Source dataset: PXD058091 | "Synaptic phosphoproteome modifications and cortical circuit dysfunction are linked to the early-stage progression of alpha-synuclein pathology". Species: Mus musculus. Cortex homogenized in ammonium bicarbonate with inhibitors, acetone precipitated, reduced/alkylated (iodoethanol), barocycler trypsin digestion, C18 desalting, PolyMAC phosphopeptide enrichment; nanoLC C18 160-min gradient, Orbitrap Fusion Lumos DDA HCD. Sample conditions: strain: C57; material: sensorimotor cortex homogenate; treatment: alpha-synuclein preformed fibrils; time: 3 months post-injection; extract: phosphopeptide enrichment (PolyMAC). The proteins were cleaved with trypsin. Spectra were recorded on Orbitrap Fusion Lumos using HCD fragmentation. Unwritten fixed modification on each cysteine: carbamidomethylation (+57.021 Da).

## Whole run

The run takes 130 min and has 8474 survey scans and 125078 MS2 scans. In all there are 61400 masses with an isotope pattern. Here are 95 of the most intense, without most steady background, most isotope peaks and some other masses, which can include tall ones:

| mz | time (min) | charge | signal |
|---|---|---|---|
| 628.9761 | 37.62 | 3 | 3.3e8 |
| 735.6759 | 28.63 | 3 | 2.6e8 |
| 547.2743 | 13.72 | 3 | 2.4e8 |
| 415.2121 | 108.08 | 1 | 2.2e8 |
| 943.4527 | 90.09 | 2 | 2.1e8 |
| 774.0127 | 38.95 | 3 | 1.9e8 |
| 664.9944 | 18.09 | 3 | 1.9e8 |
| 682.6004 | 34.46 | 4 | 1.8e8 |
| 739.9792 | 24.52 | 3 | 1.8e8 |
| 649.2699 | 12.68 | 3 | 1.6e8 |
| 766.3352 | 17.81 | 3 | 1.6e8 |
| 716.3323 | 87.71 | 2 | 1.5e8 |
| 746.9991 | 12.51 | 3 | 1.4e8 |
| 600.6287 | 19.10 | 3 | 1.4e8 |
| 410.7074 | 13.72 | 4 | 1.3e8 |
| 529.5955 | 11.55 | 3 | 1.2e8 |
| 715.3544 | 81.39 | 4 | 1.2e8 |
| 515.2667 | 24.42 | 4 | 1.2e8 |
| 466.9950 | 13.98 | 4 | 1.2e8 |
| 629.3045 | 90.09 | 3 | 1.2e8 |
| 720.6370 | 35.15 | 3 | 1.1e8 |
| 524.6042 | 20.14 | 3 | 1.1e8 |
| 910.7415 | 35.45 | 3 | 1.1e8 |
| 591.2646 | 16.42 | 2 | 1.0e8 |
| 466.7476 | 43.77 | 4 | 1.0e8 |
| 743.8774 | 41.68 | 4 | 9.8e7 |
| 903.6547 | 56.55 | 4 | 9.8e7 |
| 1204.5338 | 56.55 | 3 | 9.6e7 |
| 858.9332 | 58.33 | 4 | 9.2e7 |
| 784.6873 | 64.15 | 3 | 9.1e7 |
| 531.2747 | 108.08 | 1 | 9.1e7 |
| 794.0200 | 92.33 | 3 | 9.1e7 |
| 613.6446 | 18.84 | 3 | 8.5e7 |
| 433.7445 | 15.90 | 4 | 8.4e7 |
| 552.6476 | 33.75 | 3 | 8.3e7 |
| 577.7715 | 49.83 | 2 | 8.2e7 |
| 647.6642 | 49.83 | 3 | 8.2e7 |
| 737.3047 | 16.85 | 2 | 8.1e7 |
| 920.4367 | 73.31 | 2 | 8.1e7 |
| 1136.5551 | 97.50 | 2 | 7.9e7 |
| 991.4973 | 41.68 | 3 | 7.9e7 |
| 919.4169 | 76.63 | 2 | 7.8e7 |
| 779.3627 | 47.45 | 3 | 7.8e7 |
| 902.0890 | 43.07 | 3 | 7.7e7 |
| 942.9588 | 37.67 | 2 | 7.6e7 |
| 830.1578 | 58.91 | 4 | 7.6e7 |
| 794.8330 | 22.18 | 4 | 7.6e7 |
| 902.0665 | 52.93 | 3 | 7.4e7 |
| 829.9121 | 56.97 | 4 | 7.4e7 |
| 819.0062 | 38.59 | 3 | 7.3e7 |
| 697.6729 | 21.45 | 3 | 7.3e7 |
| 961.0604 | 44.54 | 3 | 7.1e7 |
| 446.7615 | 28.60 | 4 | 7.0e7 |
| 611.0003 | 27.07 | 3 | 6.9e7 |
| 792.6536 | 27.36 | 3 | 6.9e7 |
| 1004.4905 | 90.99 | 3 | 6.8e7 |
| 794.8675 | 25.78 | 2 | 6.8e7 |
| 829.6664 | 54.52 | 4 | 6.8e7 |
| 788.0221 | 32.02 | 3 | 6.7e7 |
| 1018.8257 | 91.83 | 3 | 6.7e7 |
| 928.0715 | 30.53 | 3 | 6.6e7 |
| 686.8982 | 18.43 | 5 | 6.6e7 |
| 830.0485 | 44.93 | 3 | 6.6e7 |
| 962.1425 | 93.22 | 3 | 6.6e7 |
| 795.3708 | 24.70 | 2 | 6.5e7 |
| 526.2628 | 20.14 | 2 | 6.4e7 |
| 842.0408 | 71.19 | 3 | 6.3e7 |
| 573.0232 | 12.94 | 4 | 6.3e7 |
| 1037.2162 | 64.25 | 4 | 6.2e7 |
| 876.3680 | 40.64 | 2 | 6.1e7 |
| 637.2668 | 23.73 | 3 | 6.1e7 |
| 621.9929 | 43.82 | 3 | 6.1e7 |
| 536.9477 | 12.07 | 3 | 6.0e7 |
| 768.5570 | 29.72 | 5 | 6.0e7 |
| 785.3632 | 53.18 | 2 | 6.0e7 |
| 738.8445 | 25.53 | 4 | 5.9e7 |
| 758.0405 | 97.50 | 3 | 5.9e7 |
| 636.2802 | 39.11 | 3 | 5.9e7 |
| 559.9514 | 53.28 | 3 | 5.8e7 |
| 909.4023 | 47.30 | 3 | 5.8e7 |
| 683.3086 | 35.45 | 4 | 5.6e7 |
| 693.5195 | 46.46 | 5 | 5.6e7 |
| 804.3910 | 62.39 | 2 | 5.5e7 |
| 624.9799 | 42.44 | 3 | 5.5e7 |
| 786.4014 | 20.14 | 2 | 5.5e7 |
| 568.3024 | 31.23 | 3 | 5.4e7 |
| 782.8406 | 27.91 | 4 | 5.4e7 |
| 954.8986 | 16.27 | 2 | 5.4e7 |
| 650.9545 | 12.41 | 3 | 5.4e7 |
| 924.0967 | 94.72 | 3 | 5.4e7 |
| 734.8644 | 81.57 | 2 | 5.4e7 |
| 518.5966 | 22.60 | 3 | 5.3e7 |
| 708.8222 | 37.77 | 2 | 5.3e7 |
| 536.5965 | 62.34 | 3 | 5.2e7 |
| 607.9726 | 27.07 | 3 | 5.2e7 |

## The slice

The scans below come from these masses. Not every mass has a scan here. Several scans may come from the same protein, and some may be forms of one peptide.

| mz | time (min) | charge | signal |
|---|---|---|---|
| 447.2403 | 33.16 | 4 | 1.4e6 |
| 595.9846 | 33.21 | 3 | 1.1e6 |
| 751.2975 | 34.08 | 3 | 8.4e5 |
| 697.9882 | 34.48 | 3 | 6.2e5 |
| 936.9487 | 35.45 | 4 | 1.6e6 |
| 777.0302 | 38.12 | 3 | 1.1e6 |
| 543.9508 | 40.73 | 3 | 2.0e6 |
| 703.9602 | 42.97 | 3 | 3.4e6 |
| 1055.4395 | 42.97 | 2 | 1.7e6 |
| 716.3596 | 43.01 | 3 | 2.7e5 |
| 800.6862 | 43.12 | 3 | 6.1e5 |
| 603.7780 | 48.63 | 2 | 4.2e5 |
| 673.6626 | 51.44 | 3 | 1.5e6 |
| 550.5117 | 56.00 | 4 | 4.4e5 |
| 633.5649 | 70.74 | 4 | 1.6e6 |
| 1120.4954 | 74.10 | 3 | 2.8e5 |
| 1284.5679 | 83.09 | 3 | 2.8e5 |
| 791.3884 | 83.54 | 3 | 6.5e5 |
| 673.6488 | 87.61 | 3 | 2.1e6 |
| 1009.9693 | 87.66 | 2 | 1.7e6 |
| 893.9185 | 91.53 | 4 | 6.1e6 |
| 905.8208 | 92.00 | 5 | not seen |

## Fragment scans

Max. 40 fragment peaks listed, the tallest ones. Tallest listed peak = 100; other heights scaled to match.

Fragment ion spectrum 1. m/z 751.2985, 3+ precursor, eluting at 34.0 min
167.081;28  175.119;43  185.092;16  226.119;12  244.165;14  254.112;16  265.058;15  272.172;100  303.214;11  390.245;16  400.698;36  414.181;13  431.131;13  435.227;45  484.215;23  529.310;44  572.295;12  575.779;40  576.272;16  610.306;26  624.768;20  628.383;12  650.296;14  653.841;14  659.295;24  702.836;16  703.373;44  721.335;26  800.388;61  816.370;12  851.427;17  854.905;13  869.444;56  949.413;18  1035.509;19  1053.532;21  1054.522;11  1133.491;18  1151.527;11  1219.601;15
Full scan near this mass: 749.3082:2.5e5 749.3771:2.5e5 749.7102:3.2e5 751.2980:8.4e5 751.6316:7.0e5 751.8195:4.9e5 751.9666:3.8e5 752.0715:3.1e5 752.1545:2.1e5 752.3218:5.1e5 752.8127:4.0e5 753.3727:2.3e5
Ions assigned: 175.119 y1, 303.214 y2, 390.245 y3, 435.227 y8-98^2+, 484.215 y8^2+, 659.295 y12-98^2+, 703.373 y6, 869.444 y8-98, 949.413 y8-18, 1053.532 y10-98, 1133.491 y10-18
First choice: MGPSSS(ph)PIPS(ph)PSPS(ph)PTDSKR
Conf.: 50%
Could also be: MGPSS(ph)SPIPS(ph)PSPS(ph)PTDSKR [20%]; MGPS(ph)SSPIPS(ph)PSPS(ph)PTDSKR [15%]
The doubt is over which residue is modified.
Protein: Protein kinase C gamma type (Prkcg, P63318)

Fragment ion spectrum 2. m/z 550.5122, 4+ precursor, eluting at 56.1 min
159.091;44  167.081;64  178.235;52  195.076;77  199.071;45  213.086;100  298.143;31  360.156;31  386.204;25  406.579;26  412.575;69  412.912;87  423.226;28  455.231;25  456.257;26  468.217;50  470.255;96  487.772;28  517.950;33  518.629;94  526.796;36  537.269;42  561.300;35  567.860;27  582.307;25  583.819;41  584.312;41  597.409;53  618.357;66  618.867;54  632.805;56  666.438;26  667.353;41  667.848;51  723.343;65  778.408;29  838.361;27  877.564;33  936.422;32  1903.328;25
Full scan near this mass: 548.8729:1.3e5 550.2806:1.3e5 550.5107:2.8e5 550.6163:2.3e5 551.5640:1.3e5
Ions assigned: 159.091 imm(W), 423.226 y3, 455.231 b4-98, 468.217 y7^2+, 470.255 b8-98^2+, 526.796 b9-98^2+, 537.269 y4, 583.819 b10-98^2+, 632.805 b10^2+, 723.343 y5, 838.361 y6
First choice: T(ph)KENRQSIINPDWNFEK
Conf.: 65%
Could also be: TKENRQS(ph)IINPDWNFEK [30%]
The doubt is over which residue is modified.
Protein: Vesicle-fusing ATPase (Nsf, P46460)

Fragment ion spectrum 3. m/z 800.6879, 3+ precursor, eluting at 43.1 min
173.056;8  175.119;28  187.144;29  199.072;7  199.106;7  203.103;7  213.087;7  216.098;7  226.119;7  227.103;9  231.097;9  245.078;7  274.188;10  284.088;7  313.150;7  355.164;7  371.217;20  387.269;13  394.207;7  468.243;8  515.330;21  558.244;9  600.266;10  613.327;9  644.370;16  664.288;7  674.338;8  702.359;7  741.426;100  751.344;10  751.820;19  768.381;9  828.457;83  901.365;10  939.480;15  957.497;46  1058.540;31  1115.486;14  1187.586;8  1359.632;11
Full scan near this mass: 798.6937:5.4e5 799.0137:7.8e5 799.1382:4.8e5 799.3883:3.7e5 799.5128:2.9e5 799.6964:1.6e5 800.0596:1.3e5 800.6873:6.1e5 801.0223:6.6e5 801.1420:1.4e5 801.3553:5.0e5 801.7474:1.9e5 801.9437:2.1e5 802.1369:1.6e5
Ions assigned: 173.056 GD internal, 175.119 y1, 187.144 a2, 199.106 PE-28 internal, 203.103 ET-28 internal, 213.087 ET-18 internal, 227.103 PE internal, 231.097 ET internal, 245.078 DE internal, 274.188 y2, 371.217 y6^2+, 387.269 y3, 468.243 PEQL internal, 515.330 y4, 558.244 b11-98^2+, 644.370 y5, 674.338 b6, 741.426 y6, 828.457 y7, 939.480 y8-18, 957.497 y8, 1058.540 y9, 1115.486 b11-98, 1187.586 y10, 1359.632 y12
First choice: TLKESDS(ph)AEGDETESPEQLVR
Conf.: 80%
Could also be: T(ph)LKESDSAEGDETESPEQLVR [10%]; TLKES(ph)DSAEGDETESPEQLVR [10%]
The doubt is over which residue is modified.
Protein: DENN domain containing 1A (Dennd1a, A2ALU3)

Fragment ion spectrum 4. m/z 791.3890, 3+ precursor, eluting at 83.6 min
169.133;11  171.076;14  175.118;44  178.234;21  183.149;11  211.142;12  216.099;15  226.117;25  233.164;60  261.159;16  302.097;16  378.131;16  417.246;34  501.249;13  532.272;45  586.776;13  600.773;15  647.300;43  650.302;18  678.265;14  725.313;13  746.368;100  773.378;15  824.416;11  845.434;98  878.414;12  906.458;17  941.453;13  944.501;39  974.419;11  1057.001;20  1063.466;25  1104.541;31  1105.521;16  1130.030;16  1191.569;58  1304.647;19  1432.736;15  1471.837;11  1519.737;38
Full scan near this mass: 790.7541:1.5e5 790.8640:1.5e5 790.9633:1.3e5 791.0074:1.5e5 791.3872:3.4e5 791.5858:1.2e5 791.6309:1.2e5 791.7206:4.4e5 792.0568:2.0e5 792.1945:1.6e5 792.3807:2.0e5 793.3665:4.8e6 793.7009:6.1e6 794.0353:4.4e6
Ions assigned: 175.118 y1, 216.099 SQ internal, 233.164 a2, 261.159 b2, 302.097 DDA internal, 378.131 FDD internal, 417.246 y3, 532.272 y4, 647.300 y5, 725.313 b6, 746.368 y6, 824.416 y14^2+, 845.434 y7, 944.501 y8, 1104.541 y9, 1130.030 y19^2+, 1191.569 y10, 1304.647 y11, 1519.737 y13
First choice: IFDDAYKSQLSCVVVDDIER
Conf.: 99%
Protein: Vesicle-fusing ATPase (Nsf, P46460)

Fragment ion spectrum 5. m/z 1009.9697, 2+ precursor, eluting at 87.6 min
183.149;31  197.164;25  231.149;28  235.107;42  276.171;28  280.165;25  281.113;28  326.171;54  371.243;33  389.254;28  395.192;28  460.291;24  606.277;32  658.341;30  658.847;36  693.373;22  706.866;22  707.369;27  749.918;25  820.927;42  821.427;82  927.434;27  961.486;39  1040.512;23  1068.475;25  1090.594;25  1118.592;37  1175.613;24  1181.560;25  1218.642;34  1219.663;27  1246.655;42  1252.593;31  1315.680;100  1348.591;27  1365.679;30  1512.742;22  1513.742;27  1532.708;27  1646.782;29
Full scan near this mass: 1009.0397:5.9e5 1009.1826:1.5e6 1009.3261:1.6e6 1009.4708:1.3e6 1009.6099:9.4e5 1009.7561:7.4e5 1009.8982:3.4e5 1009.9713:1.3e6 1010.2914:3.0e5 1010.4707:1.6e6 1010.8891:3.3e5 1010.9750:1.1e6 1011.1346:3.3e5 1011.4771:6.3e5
Ions assigned: 276.171 b2, 281.113 y2, 326.171 PLD internal, 371.243 b3-18, 389.254 b3, 460.291 b4, 606.277 y5, 658.341 b12-98^2+, 658.847 b12-98^2+ iso1, 706.866 b13-98^2+, 707.369 b13-98^2+ iso1, 820.927 b15-98^2+, 821.427 b15-98^2+ iso1, 1118.592 b9, 1175.613 b10, 1246.655 b11, 1315.680 b12-98, 1348.591 y12-98, 1532.708 y14-98
First choice: KFLALMREEGAS(ph)PLDFD
Conf.: 99%
Protein: Vesicle-fusing ATPase (Nsf, P46460)

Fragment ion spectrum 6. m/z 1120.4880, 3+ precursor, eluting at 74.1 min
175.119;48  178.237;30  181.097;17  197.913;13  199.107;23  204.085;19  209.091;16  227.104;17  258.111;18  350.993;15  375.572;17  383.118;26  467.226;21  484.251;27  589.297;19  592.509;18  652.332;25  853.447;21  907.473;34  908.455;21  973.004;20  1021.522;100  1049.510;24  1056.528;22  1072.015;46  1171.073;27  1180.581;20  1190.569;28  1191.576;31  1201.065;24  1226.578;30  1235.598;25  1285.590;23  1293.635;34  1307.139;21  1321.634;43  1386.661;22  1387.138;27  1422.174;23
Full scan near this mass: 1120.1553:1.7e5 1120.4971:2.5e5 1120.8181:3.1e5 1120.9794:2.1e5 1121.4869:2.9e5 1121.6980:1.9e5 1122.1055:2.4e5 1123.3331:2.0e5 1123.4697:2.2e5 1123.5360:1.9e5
Ions assigned: 175.119 y1, 258.111 AEG internal, 467.226 y4-17, 484.251 y4, 652.332 y6, 907.473 y9, 973.004 y17^2+, 1021.522 y18^2+, 1171.073 y21-98^2+, 1235.598 y22-98^2+, 1321.634 y24-98^2+
First choice: ESDSAEGDETES(ph)PEQLVREPWGPTPAPPDR at M+1
Conf.: 80%
Could also be: ESDSAEGDET(ph)ESPEQLVREPWGPTPAPPDR at M+1 [10%]
The doubt is over which residue is modified.
Protein: DENN domain containing 1A (Dennd1a, A2ALU3)

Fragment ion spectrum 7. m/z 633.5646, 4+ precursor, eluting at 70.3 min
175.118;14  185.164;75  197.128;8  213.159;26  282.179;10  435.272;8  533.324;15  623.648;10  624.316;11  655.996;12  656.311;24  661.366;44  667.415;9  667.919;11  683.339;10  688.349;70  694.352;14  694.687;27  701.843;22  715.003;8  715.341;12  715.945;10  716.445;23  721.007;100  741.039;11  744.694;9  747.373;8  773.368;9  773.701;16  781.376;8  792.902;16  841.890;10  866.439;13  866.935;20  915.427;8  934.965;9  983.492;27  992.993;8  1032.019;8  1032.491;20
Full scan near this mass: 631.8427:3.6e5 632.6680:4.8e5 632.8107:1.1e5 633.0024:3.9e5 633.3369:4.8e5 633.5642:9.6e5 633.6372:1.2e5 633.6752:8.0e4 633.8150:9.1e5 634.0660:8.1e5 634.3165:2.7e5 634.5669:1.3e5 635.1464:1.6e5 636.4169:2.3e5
Ions assigned: 175.118 y1, 185.164 a2, 213.159 b2, 282.179 b3-18, 435.272 y3, 656.311 y15^3+, 661.366 y5, 701.843 b13-17^2+, 721.007 y17^3+, 744.694 y18^3+, 773.368 y12^2+, 773.701 y19^3+, 792.902 y13-98^2+, 841.890 y13^2+, 866.439 y14-98^2+, 866.935 y14-98^2+ iso1, 915.427 y14^2+, 934.965 y15-98^2+, 983.492 y16-98^2+, 1032.019 y17-98^2+, 1032.491 y16^2+
First choice: VLSAPPHFHFGQTNRT(ph)PEFLR
Conf.: 80%
Could also be: VLSAPPHFHFGQT(ph)NRTPEFLR [15%]
The doubt is over which residue is modified.
Protein: Elongation factor 1-gamma (Eef1g, Q9D8N0)

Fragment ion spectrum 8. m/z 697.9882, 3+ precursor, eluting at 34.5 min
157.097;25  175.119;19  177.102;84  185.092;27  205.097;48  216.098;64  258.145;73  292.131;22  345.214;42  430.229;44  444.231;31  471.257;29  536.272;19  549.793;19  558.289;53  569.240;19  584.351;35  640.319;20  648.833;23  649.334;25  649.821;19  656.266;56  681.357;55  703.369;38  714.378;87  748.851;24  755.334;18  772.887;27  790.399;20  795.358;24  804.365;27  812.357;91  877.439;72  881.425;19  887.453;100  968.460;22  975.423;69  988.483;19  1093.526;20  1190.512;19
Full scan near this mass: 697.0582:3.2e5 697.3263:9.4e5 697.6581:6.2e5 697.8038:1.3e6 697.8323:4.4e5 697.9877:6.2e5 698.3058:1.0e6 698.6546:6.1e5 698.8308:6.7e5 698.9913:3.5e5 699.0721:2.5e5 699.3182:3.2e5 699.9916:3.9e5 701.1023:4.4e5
Ions assigned: 175.119 y1, 444.231 y8^2+, 536.272 y10^2+, 703.369 y6, 790.399 y7, 887.453 y8
First choice: MGPSSSPIPS(ph)PSPSPTDSKR
Conf.: 40%
Could also be: MGPSSS(ph)PIPSPSPSPTDSKR [25%]; MGPS(ph)SSPIPSPSPSPTDSKR [10%]; MGPSS(ph)SPIPSPSPSPTDSKR [10%]
The doubt is over which residue is modified.
Protein: Protein kinase C gamma type (Prkcg, P63318)

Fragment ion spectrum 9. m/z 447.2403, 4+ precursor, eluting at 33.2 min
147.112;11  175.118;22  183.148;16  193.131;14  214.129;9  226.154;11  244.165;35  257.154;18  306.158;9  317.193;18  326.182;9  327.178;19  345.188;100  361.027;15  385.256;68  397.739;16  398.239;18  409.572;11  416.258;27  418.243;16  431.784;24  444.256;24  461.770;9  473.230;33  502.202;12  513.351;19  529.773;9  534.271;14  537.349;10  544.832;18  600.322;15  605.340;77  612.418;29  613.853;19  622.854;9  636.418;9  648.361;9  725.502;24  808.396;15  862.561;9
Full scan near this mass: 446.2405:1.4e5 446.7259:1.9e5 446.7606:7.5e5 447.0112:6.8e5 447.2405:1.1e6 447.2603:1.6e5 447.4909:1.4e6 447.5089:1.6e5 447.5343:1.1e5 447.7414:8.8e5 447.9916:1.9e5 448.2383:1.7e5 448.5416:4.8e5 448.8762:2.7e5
Ions assigned: 175.118 y1, 193.131 y3^2+, 226.154 KP internal, 317.193 a3, 327.178 b3-18, 345.188 b3, 385.256 y3, 416.258 a4, 431.784 y7^2+, 444.256 b4, 513.351 y4, 544.832 y9^2+, 612.418 y5, 622.854 y11-98^2+, 725.502 y6, 862.561 y7
First choice: RTSVSS(ph)PEHLVKPLR
Conf.: 85%
Could also be: RTSVS(ph)SPEHLVKPLR [10%]
The doubt is over which residue is modified.
Protein: DENN domain containing 1A (Dennd1a, A2ALU3)

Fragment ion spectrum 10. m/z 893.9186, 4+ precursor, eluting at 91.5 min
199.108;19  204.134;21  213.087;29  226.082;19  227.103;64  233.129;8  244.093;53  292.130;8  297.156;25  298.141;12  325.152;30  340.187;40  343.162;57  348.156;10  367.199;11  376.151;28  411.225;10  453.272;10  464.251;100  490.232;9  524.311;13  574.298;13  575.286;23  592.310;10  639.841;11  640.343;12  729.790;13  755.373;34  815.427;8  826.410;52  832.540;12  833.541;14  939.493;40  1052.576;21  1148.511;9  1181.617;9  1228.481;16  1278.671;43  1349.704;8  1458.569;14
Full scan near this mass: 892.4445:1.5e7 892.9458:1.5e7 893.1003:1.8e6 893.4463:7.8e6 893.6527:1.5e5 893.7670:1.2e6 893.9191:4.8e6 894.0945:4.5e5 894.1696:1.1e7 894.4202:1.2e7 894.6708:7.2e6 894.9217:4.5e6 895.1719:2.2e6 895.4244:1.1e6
Ions assigned: 199.108 PE-28 internal, 204.134 y2, 213.087 PD internal, 226.082 b2-18, 227.103 PE internal, 244.093 b2, 292.130 YQ internal, 298.141 APE internal, 325.152 b3-18, 340.187 PEI internal, 343.162 b3, 367.199 y3, 376.151 PDY internal, 411.225 IAPE internal, 453.272 PEII internal, 464.251 y4, 490.232 b4, 524.311 PEIIA internal, 575.286 y5-17, 592.310 y5, 639.841 y11^2+, 640.343 y11^2+ iso1, 755.373 y6, 826.410 y7, 939.493 y8, 1052.576 y9, 1181.617 y10, 1278.671 y11, 1349.704 y12
First choice: ENVFPGSTTRTFCGT(ph)PDYIAPEIIAYQPYGK
Conf.: 35%
Could also be: ENVFPGS(ph)TTRTFCGTPDYIAPEIIAYQPYGK [20%]; ENVFPGST(ph)TRTFCGTPDYIAPEIIAYQPYGK [10%]; ENVFPGSTTRT(ph)FCGTPDYIAPEIIAYQPYGK [10%]
The doubt is over which residue is modified.
Protein: Protein kinase C gamma type (Prkcg, P63318), if the peptide is right

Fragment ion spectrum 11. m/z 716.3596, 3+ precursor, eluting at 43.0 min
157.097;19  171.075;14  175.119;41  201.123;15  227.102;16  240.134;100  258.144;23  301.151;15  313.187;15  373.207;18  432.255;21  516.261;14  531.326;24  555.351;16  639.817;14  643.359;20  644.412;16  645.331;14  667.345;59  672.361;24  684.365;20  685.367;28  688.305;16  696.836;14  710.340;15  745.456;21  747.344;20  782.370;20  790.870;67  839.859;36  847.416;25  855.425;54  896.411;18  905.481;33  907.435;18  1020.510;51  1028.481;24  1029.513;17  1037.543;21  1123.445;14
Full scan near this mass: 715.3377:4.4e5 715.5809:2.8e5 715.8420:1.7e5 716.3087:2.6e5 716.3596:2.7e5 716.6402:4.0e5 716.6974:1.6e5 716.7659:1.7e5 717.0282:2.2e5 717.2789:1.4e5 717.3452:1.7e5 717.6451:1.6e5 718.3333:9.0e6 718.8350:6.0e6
Ions assigned: 175.119 y1, 227.102 b2-17, 432.255 y3, 531.326 y4, 555.351 b5, 644.412 y5, 745.456 y6, 905.481 y7, 1020.510 y8, 1028.481 b9
First choice: KDVIVQDDDVDCTLVEKR
Conf.: 99%
Protein: Protein kinase C gamma type (Prkcg, P63318)

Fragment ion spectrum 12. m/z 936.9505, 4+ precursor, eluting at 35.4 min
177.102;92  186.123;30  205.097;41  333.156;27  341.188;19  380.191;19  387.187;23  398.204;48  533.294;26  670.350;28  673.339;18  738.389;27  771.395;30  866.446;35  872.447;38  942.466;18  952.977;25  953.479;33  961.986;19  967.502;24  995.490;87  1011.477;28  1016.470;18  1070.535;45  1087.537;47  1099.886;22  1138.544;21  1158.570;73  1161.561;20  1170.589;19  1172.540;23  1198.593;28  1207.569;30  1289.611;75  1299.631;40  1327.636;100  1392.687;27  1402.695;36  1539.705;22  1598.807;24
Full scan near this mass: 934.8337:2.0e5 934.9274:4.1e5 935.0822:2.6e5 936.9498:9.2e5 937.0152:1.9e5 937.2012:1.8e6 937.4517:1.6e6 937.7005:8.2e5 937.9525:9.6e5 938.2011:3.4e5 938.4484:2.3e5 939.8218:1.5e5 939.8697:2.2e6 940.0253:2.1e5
Ions assigned: 177.102 a2, 186.123 GK internal, 205.097 b2, 333.156 b3, 387.187 y3-18, 398.204 PTAQ internal, 533.294 y4, 670.350 y5, 673.339 b6, 771.395 y6, 872.447 y7, 961.986 y18-98^2+, 1070.535 b10, 1087.537 y9, 1158.570 y10, 1198.593 b11, 1289.611 y11, 1327.636 b12, 1402.695 y12, 1539.705 b14, 1598.807 y14
First choice: GFQPSRPTAQQEPDGKPASS(ph)PVIMASQTTHKEEK
Conf.: 80%
Could also be: GFQPSRPTAQQEPDGKPAS(ph)SPVIMASQTTHKEEK [20%]
The doubt is over which residue is modified.
Protein: Coatomer subunit beta' (Copb2, O55029)

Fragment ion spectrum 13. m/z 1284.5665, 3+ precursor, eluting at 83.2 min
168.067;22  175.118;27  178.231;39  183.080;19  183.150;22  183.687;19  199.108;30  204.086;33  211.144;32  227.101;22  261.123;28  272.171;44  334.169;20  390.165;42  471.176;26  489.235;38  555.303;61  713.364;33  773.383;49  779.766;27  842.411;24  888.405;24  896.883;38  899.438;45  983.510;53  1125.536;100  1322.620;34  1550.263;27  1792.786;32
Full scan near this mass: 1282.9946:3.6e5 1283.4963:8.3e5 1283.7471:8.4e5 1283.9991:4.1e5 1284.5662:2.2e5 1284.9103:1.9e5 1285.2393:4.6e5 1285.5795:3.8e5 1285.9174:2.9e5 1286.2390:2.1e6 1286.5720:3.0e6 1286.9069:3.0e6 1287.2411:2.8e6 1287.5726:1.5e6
Ions assigned: 175.118 y1, 183.150 PL-28 internal, 199.108 TP internal, 211.144 PL internal, 227.101 EP internal, 261.123 PY internal, 272.171 y2, 390.165 PYE internal, 489.235 PLYD internal, 555.303 y4, 713.364 y6, 773.383 b8, 842.411 y7, 896.883 y17-98^2+, 899.438 y8, 983.510 b10, 1125.536 y10, 1322.620 y13-98, 1792.786 y17-98
First choice: GSKETAAQPLPLYDTPYEPEDEGAS(ph)PEGEGTPWPR
Conf.: 90%
Protein: SH2 domain-containing adapter protein F (Shf, Q8CG80)

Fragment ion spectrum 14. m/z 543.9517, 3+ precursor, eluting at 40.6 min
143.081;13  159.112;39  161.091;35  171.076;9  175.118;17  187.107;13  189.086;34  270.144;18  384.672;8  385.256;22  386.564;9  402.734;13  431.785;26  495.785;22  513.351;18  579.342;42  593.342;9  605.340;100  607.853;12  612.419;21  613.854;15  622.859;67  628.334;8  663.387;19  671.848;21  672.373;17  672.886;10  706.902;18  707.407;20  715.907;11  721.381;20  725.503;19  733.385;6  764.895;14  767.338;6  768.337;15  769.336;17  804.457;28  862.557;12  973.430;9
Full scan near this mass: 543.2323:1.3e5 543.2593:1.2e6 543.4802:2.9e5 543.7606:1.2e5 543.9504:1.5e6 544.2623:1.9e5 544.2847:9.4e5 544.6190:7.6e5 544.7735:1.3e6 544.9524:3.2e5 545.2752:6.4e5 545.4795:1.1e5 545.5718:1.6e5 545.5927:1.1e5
Against scan 9, the neutral mass is about 156.10 Da lighter. Recurring here: that scan's y1, y3, y4, y5, y6, y7 and y7^2+. Moved by the same mass: that scan's b3 to 189.086 (b2 here).
Ions assigned: 159.112 SV-28 internal, 161.091 a2, 171.076 b2-18, 175.118 y1, 187.107 SV internal, 189.086 b2, 270.144 b3-18, 385.256 y3, 431.785 y7^2+, 513.351 y4, 579.342 y10-98^2+, 612.419 y5, 622.859 y11-98^2+, 628.334 y10^2+, 671.848 y11^2+, 715.907 y13-98^2+, 721.381 y12^2+, 725.503 y6, 764.895 y13^2+, 862.557 y7
First choice: TSVSS(ph)PEHLVKPLR
Conf.: 99%
Protein: DENN domain containing 1A (Dennd1a, A2ALU3)

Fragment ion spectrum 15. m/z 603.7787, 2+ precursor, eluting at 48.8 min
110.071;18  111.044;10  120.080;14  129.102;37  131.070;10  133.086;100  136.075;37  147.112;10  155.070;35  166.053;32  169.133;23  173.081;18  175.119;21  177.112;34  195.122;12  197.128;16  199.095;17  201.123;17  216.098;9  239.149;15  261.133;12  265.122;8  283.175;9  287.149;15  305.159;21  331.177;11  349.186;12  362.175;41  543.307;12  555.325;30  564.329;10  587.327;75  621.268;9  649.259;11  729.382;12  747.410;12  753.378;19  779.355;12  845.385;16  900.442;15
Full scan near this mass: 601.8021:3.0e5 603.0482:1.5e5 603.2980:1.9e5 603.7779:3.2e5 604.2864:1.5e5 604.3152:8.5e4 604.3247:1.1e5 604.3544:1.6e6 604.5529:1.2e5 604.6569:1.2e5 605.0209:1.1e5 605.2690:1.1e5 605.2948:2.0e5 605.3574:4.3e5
Ions assigned: 166.053 y1, 201.123 y2-64, 265.122 y2, 362.175 y3, 621.268 a6, 649.259 b6, 747.410 b8-98, 845.385 b8
First choice: SPTS(ph)PVPVPVM(ox)
Conf.: 65%
Could also be: S(ph)PTSPVPVPVM(ox) [20%]
The doubt is over which residue is modified.
Protein: Protein kinase C gamma type (Prkcg, P63318)

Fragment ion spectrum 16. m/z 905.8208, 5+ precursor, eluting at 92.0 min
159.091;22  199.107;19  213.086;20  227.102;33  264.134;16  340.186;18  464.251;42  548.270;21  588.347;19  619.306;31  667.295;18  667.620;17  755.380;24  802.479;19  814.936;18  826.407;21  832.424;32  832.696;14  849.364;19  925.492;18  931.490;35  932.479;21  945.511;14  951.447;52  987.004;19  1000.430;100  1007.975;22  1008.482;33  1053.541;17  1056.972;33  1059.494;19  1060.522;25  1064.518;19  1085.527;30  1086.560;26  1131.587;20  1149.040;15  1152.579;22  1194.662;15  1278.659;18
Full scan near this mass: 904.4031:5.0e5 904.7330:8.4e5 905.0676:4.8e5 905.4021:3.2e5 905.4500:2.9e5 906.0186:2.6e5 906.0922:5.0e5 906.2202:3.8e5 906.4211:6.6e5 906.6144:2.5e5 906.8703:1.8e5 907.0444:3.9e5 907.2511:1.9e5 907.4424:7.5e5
Ions assigned: 464.251 y4, 755.380 y6, 826.407 y7, 1278.659 y11
First choice: ITDFGMCKENVFPGSTTRTFCGT(ph)PDYIAPEIIAYQPYGK
Conf.: 20%
Could also be: ITDFGMCKENVFPGSTTRTFCGTPDY(ph)IAPEIIAYQPYGK [10%]; IT(ph)DFGMCKENVFPGSTTRTFCGTPDYIAPEIIAYQPYGK [10%]; ITDFGMCKENVFPGS(ph)TTRTFCGTPDYIAPEIIAYQPYGK [5%]
The doubt is over which residue is modified.
Protein: Protein kinase C gamma type (Prkcg, P63318), if the peptide is right

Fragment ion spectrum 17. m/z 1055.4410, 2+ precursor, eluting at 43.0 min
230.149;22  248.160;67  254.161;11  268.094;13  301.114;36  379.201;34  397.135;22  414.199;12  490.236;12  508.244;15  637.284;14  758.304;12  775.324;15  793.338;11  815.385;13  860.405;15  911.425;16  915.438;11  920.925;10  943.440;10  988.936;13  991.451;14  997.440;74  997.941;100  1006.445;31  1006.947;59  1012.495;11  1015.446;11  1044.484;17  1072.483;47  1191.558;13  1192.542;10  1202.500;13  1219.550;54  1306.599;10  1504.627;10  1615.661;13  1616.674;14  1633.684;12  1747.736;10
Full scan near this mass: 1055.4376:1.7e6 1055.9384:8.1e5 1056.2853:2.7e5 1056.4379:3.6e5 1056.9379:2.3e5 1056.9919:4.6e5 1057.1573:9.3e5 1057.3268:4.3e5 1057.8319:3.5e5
Ions assigned: 230.149 y2-18, 248.160 y2, 301.114 b3, 379.201 y3, 414.199 b4, 490.236 y4-18, 508.244 y4, 637.284 y5, 793.338 y7-98, 815.385 b7, 943.440 b8, 1006.445 p-98^2+, 1006.947 p-98^2+ iso1, 1044.484 a9, 1072.483 b9, 1191.558 a10, 1219.550 b10, 1633.684 b14-98
First choice: GDQLMNRQEFSS(ph)EEMTK
Conf.: 95%
Could also be: GDQLMNRQEFS(ph)SEEMTK [5%]
The doubt is over which residue is modified.
Protein: Vascular cell adhesion protein 1 (Vcam1, P29533)

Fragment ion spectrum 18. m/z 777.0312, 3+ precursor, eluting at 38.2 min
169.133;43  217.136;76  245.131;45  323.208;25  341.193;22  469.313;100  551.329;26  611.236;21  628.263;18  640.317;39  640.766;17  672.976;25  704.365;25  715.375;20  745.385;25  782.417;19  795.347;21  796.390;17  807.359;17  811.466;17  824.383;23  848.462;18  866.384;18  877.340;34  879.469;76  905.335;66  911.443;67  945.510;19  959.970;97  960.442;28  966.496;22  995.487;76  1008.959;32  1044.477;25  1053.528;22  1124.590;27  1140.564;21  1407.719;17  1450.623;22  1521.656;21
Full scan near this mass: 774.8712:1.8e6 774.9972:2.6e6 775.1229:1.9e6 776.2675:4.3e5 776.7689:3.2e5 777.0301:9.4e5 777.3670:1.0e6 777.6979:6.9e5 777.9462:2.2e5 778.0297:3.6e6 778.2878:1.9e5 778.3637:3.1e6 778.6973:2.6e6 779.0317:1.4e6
Ions assigned: 341.193 y3, 551.329 y5, 628.263 b6-98, 704.365 y15^2+, 745.385 y16-17^2+, 782.417 y8, 824.383 b8-98, 879.469 y9, 905.335 b8-17, 966.496 y10, 1053.528 y11, 1140.564 y12, 1407.719 y15, 1450.623 b14
First choice: QGGRCS(ph)PVPGLSSSPSGSPLHGK
Conf.: 90%
Protein: BCAS3 microtubule associated cell migration factor (Bcas3, Q8CCN5)

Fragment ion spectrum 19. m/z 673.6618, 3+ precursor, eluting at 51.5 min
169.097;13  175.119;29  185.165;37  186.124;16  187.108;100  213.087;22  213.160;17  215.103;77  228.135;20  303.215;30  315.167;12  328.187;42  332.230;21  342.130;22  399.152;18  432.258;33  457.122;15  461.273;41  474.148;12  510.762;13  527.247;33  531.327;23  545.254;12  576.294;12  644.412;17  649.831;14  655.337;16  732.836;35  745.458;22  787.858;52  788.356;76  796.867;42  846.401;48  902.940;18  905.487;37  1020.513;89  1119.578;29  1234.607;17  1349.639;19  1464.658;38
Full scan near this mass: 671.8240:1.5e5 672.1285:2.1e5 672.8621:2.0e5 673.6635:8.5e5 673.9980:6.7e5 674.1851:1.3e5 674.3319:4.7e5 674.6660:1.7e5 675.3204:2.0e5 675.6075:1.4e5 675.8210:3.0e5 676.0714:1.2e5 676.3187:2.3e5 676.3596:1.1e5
Against scan 11, the neutral mass is about 128.09 Da lighter. The peaks in common include that scan's y1, y3, y4, y5, y6, y7 and y8.
Ions assigned: 175.119 y1, 185.165 VI-28 internal, 187.108 a2, 213.160 VI internal, 215.103 b2, 228.135 VQ internal, 303.215 y2, 328.187 b3, 432.258 y3, 474.148 QDDD internal, 510.762 y8^2+, 531.327 y4, 644.412 y5, 732.836 y12^2+, 745.458 y6, 787.858 y13-18^2+, 788.356 y13-17^2+, 796.867 y13^2+, 846.401 y14^2+, 902.940 y15^2+, 905.487 y7, 1020.513 y8, 1119.578 y9, 1234.607 y10, 1349.639 y11, 1464.658 y12
First choice: DVIVQDDDVDCTLVEKR
Conf.: 99%
Protein: Protein kinase C gamma type (Prkcg, P63318)

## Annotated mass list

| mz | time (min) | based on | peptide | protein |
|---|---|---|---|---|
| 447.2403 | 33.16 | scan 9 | RTSVSS(ph)PEHLVKPLR (site uncertain) | Dennd1a |
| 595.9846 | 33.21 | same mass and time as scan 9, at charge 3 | RTSVSS(ph)PEHLVKPLR (site uncertain) | Dennd1a |
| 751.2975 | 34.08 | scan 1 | MGPSSS(ph)PIPS(ph)PSPS(ph)PTDSKR (site uncertain) | Prkcg |
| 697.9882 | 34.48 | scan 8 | MGPSSSPIPS(ph)PSPSPTDSKR (site uncertain) | Prkcg |
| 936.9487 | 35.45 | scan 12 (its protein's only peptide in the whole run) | GFQPSRPTAQQEPDGKPASS(ph)PVIMASQTTHKEEK (site uncertain) | Copb2 (rests on one peptide) |
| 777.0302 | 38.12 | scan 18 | QGGRCS(ph)PVPGLSSSPSGSPLHGK | Bcas3 |
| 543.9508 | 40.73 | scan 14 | TSVSS(ph)PEHLVKPLR | Dennd1a |
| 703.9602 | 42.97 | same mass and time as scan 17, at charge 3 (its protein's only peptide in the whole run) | GDQLMNRQEFSS(ph)EEMTK (site uncertain) | Vcam1 (rests on one peptide) |
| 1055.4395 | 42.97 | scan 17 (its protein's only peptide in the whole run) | GDQLMNRQEFSS(ph)EEMTK (site uncertain) | Vcam1 (rests on one peptide) |
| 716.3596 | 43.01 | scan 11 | KDVIVQDDDVDCTLVEKR | Prkcg |
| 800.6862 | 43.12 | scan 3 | TLKESDS(ph)AEGDETESPEQLVR (site uncertain) | Dennd1a |
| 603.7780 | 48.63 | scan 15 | SPTS(ph)PVPVPVM(ox) (site uncertain) | Prkcg |
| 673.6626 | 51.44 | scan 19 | DVIVQDDDVDCTLVEKR | Prkcg |
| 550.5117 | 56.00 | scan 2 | T(ph)KENRQSIINPDWNFEK (site uncertain) | Nsf |
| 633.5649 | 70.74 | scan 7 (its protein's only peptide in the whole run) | VLSAPPHFHFGQTNRT(ph)PEFLR (site uncertain) | Eef1g (rests on one peptide) |
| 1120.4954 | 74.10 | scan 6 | ESDSAEGDETES(ph)PEQLVREPWGPTPAPPDR at M+1 (site uncertain) | Dennd1a |
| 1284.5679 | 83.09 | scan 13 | GSKETAAQPLPLYDTPYEPEDEGAS(ph)PEGEGTPWPR | Shf |
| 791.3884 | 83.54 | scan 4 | IFDDAYKSQLSCVVVDDIER | Nsf |
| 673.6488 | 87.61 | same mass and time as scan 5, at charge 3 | KFLALMREEGAS(ph)PLDFD | Nsf |
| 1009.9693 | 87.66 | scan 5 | KFLALMREEGAS(ph)PLDFD | Nsf |
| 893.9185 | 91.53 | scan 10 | ENVFPGSTTRTFCGT(ph)PDYIAPEIIAYQPYGK (only a guess) | Prkcg, if the peptide is right |
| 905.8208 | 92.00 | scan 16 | ITDFGMCKENVFPGSTTRTFCGT(ph)PDYIAPEIIAYQPYGK (only a guess) | Prkcg, if the peptide is right |

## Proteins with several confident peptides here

- Scans 1, 8, 11, 15 and 19: 4 peptides of Protein kinase C gamma type (Prkcg, P63318). These scans cover residues 317-336, 384-401 and 687-697 of its 697 residues. Scans 10 and 16 may belong here too.
- Scans 2, 4 and 5: 3 peptides of Vesicle-fusing ATPase (Nsf, P46460). These scans cover residues 201-217, 588-607 and 728-744 of its 744 residues.
- Scans 3, 6, 9 and 14: 4 peptides of DENN domain containing 1A (Dennd1a, A2ALU3). These scans cover residues 81-95 and 138-170 of its 277 residues.